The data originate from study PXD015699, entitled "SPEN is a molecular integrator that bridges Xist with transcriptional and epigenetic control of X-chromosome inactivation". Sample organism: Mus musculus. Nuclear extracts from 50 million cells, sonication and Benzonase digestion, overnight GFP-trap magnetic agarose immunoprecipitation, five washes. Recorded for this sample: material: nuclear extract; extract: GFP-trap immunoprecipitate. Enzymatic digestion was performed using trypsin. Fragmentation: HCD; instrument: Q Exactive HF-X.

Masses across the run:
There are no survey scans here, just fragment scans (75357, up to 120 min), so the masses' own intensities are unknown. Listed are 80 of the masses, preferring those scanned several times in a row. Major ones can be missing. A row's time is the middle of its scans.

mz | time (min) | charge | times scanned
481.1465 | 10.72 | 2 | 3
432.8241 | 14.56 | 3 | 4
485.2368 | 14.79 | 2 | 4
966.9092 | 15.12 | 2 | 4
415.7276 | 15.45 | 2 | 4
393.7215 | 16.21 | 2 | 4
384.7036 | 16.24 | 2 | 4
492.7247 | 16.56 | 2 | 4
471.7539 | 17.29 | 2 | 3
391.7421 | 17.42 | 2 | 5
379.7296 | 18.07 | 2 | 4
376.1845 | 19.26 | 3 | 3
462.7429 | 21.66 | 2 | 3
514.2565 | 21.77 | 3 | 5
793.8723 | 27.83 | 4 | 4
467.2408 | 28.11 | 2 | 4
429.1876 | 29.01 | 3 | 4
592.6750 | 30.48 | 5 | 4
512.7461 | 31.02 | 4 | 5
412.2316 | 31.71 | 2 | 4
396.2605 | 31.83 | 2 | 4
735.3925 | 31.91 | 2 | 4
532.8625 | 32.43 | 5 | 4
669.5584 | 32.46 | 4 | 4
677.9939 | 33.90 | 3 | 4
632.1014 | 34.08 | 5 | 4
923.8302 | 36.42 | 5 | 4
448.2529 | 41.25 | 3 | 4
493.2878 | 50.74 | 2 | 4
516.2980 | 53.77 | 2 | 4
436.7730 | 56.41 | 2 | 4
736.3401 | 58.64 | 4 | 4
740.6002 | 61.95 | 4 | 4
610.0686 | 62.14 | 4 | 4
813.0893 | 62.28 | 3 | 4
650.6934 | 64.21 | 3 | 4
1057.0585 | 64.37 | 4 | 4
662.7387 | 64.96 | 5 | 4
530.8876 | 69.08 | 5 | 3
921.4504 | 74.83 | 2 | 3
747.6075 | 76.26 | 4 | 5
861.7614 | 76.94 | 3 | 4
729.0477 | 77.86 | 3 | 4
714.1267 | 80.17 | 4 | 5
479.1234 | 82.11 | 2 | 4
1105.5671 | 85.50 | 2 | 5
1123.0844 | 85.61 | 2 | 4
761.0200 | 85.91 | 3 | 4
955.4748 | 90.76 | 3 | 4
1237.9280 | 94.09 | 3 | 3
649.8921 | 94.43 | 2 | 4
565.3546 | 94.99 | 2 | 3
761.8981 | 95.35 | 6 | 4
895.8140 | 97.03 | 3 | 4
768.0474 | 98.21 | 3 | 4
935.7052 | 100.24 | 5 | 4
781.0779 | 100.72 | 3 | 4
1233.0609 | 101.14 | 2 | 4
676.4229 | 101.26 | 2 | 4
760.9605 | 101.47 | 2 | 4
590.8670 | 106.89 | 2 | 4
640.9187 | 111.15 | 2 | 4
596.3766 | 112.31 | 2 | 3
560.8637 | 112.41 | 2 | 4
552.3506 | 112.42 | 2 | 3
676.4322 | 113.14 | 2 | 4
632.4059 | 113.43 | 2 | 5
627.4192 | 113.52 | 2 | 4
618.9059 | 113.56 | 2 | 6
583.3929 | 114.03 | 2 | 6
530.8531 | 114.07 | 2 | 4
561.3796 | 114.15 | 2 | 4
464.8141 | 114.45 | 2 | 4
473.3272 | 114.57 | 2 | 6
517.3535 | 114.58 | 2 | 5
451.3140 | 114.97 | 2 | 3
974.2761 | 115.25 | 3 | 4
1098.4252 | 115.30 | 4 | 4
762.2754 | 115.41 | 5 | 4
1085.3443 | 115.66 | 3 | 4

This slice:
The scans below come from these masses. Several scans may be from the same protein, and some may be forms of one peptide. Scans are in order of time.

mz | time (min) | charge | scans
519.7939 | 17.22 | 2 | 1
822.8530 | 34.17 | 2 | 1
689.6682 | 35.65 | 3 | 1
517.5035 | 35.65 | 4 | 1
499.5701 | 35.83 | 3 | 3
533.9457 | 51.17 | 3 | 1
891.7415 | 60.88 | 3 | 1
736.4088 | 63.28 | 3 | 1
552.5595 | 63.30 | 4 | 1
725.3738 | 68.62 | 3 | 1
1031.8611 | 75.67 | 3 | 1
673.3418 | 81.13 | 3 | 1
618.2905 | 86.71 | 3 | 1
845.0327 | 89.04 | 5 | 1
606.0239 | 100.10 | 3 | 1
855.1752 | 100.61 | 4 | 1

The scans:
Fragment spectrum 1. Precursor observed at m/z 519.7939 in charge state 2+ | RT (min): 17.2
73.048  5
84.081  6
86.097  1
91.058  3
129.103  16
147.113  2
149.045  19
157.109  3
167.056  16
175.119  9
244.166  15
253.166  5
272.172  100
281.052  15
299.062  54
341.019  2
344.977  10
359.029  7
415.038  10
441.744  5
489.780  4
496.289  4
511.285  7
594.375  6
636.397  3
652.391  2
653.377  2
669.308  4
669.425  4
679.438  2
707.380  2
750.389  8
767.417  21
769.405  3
Best candidate: LRPERDPR
Probability correct: 0.98
Alternatives: -
Matched peaks:
imm(L/I)	86.097
y1-H2O	157.109
y1	175.119
b2-NH3	253.166
y2	272.172
b4	496.289
precursor-NH3++	511.285
b5	652.391
b6-NH3	750.389
b6	767.417

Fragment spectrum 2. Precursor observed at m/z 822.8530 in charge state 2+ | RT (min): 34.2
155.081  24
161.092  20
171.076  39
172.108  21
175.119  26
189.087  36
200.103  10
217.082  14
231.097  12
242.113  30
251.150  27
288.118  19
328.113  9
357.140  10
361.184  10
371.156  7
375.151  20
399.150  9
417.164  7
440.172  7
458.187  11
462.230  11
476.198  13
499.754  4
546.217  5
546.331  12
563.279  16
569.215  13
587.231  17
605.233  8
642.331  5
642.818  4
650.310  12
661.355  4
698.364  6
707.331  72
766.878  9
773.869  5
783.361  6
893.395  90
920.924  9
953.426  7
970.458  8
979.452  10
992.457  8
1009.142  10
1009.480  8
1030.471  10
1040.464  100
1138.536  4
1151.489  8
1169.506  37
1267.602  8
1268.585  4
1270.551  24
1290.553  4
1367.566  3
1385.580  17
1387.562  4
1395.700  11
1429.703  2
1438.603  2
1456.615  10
Best candidate: STADTEFADGSTTGER
Probability correct: 0.99
Alternatives: -
Matched peaks:
a2	161.092
b2-H2O	171.076
y1	175.119
b2	189.087
internal-DT	217.082
internal-TE	231.097
b3-H2O	242.113
internal-TAD	288.118
b4-H2O	357.140
y3	361.184
b4	375.151
internal-ADTE	417.164
b5-H2O	458.187
y4	462.230
b5	476.198
y5	563.279
b6-H2O	587.231
y6	650.310
y7	707.331
y9	893.395
y10	1040.464
y11-H2O	1151.489
y11	1169.506
y12	1270.551
y13-H2O	1367.566
y13	1385.580
y14-H2O	1438.603
y14	1456.615

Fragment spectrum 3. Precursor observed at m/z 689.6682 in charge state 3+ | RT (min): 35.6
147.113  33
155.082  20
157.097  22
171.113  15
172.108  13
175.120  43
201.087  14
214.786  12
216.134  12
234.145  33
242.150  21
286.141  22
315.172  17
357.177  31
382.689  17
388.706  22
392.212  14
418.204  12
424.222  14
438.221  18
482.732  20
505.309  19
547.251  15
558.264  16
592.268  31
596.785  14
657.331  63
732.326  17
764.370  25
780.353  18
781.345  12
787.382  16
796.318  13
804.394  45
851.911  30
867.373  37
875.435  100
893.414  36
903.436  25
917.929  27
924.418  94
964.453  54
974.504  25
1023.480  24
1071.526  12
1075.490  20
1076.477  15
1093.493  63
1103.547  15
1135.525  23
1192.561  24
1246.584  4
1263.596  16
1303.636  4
Best candidate: TERGNVFAVEAENREMSK
Probability correct: 0.99
Alternatives: -
Matched peaks:
y1	147.113
internal-AV	171.113
internal-EA	201.087
y2-H2O	216.134
y2	234.145
y6++	382.689
b8++	438.221
y8++	482.732
y9++	547.251
b5	558.264
y10++	596.785
b6	657.331
y6	764.370
b14++	787.382
b7	804.394
b15++	851.911
b8	875.435
y7	893.414
y8	964.453
b9	974.504
y9-H2O	1075.490
y9-NH3	1076.477
y9	1093.493
b10	1103.547
y10	1192.561
y11-NH3	1246.584
y11	1263.596
b12	1303.636

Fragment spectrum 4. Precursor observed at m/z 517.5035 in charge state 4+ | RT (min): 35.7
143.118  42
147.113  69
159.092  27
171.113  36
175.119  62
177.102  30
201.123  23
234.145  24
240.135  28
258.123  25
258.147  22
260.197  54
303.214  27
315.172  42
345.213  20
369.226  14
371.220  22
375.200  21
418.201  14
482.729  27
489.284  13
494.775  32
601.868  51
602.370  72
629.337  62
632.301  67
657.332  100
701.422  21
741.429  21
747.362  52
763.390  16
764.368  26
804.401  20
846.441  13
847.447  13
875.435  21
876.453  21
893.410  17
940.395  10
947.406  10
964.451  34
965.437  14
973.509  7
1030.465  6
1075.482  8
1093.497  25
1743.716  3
Same neutral mass as scan 3, in a different charge state and at about the same time. Recurring here: that scan's b8, y1, y2, y6, y7, y8, y8++ and y9.
Best candidate: TERGNVFAVEAENREMSK
Probability correct: 0.99
Alternatives: -
Matched peaks:
y1	147.113
y2	234.145
y8++	482.729
a6	629.337
y11++	632.301
b6	657.332
y6	764.368
b7	804.401
a8	847.447
b8	875.435
y7	893.410
y8	964.451
y9-H2O	1075.482
y9	1093.497

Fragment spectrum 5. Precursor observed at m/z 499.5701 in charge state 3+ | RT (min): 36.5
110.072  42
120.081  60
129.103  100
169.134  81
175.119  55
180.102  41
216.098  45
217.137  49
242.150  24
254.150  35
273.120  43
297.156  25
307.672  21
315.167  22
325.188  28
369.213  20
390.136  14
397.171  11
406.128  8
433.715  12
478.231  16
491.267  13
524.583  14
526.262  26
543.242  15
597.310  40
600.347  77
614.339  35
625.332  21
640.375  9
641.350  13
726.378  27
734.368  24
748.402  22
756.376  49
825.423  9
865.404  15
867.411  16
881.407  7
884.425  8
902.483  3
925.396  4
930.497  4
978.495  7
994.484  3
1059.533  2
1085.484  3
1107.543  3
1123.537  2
Best candidate: LM(ox)EEIMSEKENK
Probability correct: 0.35
Alternatives: NTGDHFVLYMGSR 0.10
More than one peptide fits the precursor and some of the fragments.
Matched peaks, taking the likeliest candidate:
y1-H2O	129.103
y5-H2O++	315.167
y6	734.368
y7	865.404
y8	978.495
y9	1107.543

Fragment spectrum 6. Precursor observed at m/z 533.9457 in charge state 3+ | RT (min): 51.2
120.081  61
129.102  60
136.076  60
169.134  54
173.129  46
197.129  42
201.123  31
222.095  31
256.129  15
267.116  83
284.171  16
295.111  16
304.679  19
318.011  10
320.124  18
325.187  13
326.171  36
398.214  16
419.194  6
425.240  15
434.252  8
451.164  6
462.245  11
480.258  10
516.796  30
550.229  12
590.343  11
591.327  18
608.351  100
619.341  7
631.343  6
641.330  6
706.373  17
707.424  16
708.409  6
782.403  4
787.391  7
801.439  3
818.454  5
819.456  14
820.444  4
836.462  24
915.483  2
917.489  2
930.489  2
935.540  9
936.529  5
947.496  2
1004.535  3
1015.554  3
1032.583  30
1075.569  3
Best candidate: MYSSVPVEVPLNHK
Probability correct: 0.99
Alternatives: -
Matched peaks:
y1-H2O	129.102
imm(Y)	136.076
internal-VP-CO	169.134
internal-VP	197.129
a2	267.116
y2	284.171
b2	295.111
y5++	304.679
internal-PLN	325.187
internal-PVE	326.171
y3	398.214
internal-VPVE	425.240
b4-H2O	451.164
internal-PLNH	462.245
y9++	516.796
b5-H2O	550.229
y5-NH3	591.327
y5	608.351
y6	707.424
y7-H2O	818.454
y7	836.462
y9-NH3	1015.554
y9	1032.583

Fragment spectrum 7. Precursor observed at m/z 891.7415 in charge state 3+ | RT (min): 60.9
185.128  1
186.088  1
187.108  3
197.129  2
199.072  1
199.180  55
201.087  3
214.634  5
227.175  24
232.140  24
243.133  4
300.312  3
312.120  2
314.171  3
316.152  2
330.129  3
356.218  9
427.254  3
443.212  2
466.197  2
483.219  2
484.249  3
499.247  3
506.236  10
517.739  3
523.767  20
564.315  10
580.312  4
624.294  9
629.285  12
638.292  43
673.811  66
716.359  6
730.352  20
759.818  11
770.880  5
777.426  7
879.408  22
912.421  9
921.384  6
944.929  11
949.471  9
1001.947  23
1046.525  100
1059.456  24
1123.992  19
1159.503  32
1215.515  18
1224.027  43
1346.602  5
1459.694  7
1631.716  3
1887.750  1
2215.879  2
Best candidate: LIEAEDNMNCQMSNITVTYRDGR
Probability correct: 0.90
Alternatives: -
Matched peaks:
a2	199.180
internal-EA	201.087
b2	227.175
y2	232.140
y4-H2O++	243.133
internal-EAE-H2O	312.120
internal-IEA	314.171
internal-EAE	330.129
b3	356.218
b4	427.254
internal-IEAE	443.212
y8++	484.249
y13++	770.880
y15++	879.408
y16++	944.929
y17++	1001.947
y18++	1059.456
y19++	1123.992
y20++	1159.503
y21-NH3++	1215.515
y21++	1224.027

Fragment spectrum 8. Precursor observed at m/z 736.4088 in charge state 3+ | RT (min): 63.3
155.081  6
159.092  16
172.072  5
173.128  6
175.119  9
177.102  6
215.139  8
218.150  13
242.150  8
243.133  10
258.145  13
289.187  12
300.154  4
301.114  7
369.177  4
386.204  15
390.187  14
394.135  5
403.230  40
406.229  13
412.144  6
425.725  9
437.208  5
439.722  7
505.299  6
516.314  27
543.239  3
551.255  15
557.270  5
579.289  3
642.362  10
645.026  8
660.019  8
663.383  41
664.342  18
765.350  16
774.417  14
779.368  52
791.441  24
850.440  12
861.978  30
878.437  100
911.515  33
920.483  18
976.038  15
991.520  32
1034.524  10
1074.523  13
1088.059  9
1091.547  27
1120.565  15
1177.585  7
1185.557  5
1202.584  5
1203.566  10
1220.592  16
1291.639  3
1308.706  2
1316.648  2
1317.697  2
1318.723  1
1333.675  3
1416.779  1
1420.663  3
Best candidate: SGLQVEDLNRLNIIHVTGTK
Probability correct: 0.90
Alternatives: -
Matched peaks:
b3	258.145
b4-NH3	369.177
b4	386.204
y4	406.229
y5	505.299
y6	642.362
y15++	861.978
y16++	911.515

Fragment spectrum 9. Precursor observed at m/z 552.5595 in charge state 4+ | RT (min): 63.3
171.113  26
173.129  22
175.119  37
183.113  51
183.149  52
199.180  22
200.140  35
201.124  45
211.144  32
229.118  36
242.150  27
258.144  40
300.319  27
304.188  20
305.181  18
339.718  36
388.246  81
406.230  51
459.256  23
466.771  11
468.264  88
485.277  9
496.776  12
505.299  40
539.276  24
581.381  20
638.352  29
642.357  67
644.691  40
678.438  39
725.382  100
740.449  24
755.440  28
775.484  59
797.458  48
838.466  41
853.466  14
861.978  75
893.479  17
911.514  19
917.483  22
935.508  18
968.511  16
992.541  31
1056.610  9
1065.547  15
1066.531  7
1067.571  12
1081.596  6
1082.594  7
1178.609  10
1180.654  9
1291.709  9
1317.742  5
The same neutral mass as scan 8, in a different charge state and at about the same time. The peaks in common include that scan's b3, y4, y5, y6, y15++ and y16++.
Best candidate: SGLQVEDLNRLNIIHVTGTK
Probability correct: 0.90
Alternatives: -
Matched peaks:
b3	258.144
y3	305.181
y4	406.230
b5	485.277
y5	505.299
y6	642.357
y7	755.440
y14++	797.458
y15-NH3++	853.466
y15++	861.978
y16++	911.514

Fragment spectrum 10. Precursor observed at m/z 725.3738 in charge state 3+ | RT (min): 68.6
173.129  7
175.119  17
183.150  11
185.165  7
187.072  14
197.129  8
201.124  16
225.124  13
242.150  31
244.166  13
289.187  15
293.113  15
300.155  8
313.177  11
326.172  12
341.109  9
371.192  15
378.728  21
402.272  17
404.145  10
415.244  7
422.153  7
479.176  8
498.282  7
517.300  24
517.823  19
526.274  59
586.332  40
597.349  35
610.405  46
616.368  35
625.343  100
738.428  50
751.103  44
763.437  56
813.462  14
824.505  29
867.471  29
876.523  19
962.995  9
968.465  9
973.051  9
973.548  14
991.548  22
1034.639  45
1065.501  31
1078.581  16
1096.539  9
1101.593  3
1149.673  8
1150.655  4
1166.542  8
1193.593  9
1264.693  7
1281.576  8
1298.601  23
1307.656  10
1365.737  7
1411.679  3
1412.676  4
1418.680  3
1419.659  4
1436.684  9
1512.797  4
Best candidate: RSGPQVIENDSDLFVDLAAK
Probability correct: 0.99
Alternatives: -
Matched peaks:
y2-NH3	201.124
y3	289.187
internal-DLA	300.155
b6++	313.177
internal-DLAA	371.192
y4	402.272
a5	498.282
y5	517.300
b5	526.274
a6	597.349
y6	616.368
b6	625.343
b7	738.428
y7	763.437
b8	867.471
y8	876.523
y9	991.548
y10	1078.581
b10	1096.539
b11-NH3	1166.542
b12-NH3	1281.576
b12	1298.601
y12	1307.656
b13	1411.679
b13 M+1	1412.676
y13-H2O	1418.680
y13-NH3	1419.659
y13	1436.684

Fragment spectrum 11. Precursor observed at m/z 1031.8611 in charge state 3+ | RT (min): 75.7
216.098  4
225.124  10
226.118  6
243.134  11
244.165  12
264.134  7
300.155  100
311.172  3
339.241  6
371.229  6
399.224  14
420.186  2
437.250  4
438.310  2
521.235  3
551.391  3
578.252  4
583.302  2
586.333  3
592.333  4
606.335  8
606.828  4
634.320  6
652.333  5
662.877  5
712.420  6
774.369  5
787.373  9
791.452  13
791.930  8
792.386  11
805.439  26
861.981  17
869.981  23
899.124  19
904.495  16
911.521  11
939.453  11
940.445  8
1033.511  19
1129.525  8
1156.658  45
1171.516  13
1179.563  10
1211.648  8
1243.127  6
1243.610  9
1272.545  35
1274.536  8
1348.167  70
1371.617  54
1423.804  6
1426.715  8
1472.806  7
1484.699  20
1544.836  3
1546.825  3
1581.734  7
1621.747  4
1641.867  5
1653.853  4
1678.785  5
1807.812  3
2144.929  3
Best candidate: (ac)-SIGVPIKVLHEAEGHIVTCETNTGEVYR
Probability correct: 0.99
Alternatives: -
Matched peaks:
internal-TN	216.098
b2-H2O	225.124
b2	243.134
b3	300.155
internal-PIK	339.241
a4	371.229
b4	399.224
y3	437.250
internal-VPIK	438.310
internal-PIKVL	551.391
b15++	805.439
b16++	861.981
b17++	911.521
y8	939.453
y20++	1129.525
y10	1171.516
y11	1272.545
y24++	1348.167
y12	1371.617
b14	1472.806
y13	1484.699
y14	1621.747
y15	1678.785
y16	1807.812

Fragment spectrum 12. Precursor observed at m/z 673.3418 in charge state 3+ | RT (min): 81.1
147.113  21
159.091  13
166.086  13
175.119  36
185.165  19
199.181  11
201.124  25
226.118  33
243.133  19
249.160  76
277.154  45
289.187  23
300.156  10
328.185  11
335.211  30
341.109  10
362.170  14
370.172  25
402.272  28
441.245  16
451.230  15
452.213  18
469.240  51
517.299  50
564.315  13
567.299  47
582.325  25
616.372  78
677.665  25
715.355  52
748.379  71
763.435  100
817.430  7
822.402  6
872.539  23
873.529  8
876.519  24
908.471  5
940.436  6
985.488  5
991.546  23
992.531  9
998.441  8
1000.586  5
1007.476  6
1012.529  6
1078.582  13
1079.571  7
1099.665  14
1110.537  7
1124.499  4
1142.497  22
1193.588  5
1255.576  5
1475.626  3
Against scan 10, the neutral mass is about 156.10 Da lighter. Recurring here: that scan's y3, y4, y5, y6, y7, y8, y9 and y10. Moved by the same mass: scan 10's b5 to 370.172 (b4 here), b6 to 469.240 (b5 here), b7 to 582.325 (b6 here), b10 to 940.436 (b9 here), b12 to 1142.497 (b11 here).
Best candidate: SGPQVIENDSDLFVDLAAK
Probability correct: 0.99
Alternatives: -
Matched peaks:
y1	147.113
y2-NH3	201.124
internal-PQ	226.118
internal-IE	243.133
y3	289.187
internal-DLA	300.156
internal-VDL	328.185
internal-FVD	362.170
b4	370.172
y4	402.272
a5	441.245
b5-H2O	451.230
b5-NH3	452.213
b5	469.240
y5	517.299
b6-H2O	564.315
b6	582.325
y6	616.372
y7	763.435
y8	876.519
b9	940.436
y9	991.546
y10	1078.582
b11	1142.497
b12	1255.576

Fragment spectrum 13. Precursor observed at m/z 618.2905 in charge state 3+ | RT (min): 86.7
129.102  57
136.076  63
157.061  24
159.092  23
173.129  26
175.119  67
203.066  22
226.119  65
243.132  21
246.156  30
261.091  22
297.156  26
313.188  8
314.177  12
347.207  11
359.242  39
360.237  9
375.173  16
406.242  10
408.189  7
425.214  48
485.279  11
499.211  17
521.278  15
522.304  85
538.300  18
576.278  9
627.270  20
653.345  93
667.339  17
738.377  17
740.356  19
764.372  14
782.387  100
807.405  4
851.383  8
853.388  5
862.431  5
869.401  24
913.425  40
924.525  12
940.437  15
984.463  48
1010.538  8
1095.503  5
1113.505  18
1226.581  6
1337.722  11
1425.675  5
Best candidate: SDPQAQLEAMEMYLAR
Probability correct: 0.99
Alternatives: -
Matched peaks:
imm(Y)	136.076
y1	175.119
b2	203.066
internal-PQ	226.119
internal-LE	243.132
y2	246.156
internal-ME	261.091
internal-PQA	297.156
internal-AQL	313.188
y3	359.242
internal-PQAQ	425.214
b5	499.211
y4	522.304
internal-PQAQL	538.300
b6	627.270
y5	653.345
internal-PQAQLE	667.339
b7	740.356
y6-H2O	764.372
y6	782.387
b8-H2O	851.383
b8	869.401
y7	913.425
b9	940.437
y8	984.463
y9-H2O	1095.503
y9	1113.505
y10	1226.581
y12	1425.675

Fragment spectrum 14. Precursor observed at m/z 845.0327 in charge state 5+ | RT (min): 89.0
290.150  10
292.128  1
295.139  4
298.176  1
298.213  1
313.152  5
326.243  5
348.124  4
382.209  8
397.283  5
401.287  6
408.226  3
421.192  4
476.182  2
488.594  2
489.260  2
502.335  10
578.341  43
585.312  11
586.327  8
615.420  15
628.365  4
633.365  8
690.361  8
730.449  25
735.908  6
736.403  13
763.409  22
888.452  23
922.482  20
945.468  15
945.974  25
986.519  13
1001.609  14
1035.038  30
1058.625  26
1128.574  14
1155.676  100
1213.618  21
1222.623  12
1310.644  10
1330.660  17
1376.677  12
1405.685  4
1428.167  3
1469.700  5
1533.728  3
Best candidate: unidentified

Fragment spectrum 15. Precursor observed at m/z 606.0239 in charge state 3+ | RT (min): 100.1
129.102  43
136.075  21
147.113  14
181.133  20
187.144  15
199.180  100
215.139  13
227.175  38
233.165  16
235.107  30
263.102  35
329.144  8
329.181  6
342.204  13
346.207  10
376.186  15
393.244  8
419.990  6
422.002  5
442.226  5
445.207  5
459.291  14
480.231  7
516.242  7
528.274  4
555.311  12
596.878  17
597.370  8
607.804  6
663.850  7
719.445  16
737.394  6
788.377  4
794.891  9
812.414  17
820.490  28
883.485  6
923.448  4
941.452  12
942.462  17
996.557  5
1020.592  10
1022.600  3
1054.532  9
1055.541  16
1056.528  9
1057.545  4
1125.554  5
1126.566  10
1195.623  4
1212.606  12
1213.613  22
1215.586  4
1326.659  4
Best candidate: LLAEQLQSLTLFLQAK
Probability correct: 0.99
Alternatives: -
Matched peaks:
y1-H2O	129.102
y1	147.113
a2	199.180
b2	227.175
internal-AEQ	329.144
y3-NH3	329.181
y3	346.207
internal-LAEQ	442.226
y4	459.291
b5	555.311
y6	719.445
y7	820.490
b8	883.485
Another precursor seems to contribute: IIDFLSALEGFKVMCK/3 at m/z 605.32, with b3 342.204, y4 480.231, y7 812.414, y8 941.452, y9 1054.532, y11 1212.606

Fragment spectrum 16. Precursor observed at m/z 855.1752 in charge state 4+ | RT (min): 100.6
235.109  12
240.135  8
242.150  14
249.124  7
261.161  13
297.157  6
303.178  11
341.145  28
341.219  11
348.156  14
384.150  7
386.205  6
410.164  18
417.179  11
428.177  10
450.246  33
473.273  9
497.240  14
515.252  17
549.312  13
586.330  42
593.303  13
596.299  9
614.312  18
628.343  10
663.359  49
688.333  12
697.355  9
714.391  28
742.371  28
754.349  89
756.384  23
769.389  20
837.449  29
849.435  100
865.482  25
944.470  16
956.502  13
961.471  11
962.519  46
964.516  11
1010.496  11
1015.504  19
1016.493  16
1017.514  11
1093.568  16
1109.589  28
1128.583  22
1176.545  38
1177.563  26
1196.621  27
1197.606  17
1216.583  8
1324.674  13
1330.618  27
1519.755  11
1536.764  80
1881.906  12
Best candidate: (ac)-AAYSYRPGPGGGPGPAAGAALPDQSFLWNVFQR
Probability correct: 0.90
Alternatives: -
Matched peaks:
internal-AY	235.109
internal-PAA	240.135
internal-FL	261.161
internal-GPAA	297.157
y2	303.178
internal-PDQ	341.145
b3	348.156
b4-H2O	417.179
internal-PDQS	428.177
y3	450.246
y4	549.312
y5	663.359
internal-PDQSFL	688.333
b6	754.349
y6	849.435
y7	962.519
y8	1109.589
b12	1176.545
y9	1196.621
y10	1324.674
b14	1330.618
y12	1536.764
b21	1881.906

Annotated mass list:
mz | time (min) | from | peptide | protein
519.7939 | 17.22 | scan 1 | LRPERDPR | Trim28
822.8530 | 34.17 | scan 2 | STADTEFADGSTTGER | Ythdc2
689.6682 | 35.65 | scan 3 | TERGNVFAVEAENREMSK | Ythdc2
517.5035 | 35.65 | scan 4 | TERGNVFAVEAENREMSK | Ythdc2
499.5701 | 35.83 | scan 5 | LM(ox)EEIMSEKENK (only a guess) | Ddx5, if the peptide is right
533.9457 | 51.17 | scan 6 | MYSSVPVEVPLNHK | Snrnp48
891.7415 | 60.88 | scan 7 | LIEAEDNMNCQMSNITVTYRDGR | Snrpd3
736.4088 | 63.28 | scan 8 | SGLQVEDLNRLNIIHVTGTK | Fpgs
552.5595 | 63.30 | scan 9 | SGLQVEDLNRLNIIHVTGTK | Fpgs
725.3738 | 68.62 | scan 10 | RSGPQVIENDSDLFVDLAAK | Snrnp48
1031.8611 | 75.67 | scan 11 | (ac)-SIGVPIKVLHEAEGHIVTCETNTGEVYR | Snrpd3
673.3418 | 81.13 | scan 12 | SGPQVIENDSDLFVDLAAK | Snrnp48
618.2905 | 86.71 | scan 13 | SDPQAQLEAMEMYLAR | Fpgs
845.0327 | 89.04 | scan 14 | unknown | -
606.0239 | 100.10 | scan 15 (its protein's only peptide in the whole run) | LLAEQLQSLTLFLQAK | Spag5 (rests on one peptide)
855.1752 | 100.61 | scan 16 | (ac)-AAYSYRPGPGGGPGPAAGAALPDQSFLWNVFQR | Pdcd6

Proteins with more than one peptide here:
- Scans 2, 3 and 4: 2 peptides of 3'-5' RNA helicase YTHDC2 (Ythdc2, B2RR83). These scans cover residues 163-180 and 1216-1231 of its 1445 residues.
- Scans 6, 10 and 12: 3 peptides of U11/U12 small nuclear ribonucleoprotein 48 kDa protein (Snrnp48, Q9D361). These scans cover residues 137-150 and 176-195 of its 337 residues.
- Scans 7 and 11: 2 peptides of Small nuclear ribonucleoprotein Sm D3 (Snrpd3, P62320). These scans cover residues 2-29 and 32-54 of its 126 residues.
- Scans 8, 9 and 13: 2 peptides of Folylpolyglutamate synthase, mitochondrial (Fpgs, P48760). These scans cover residues 70-105 of its 587 residues.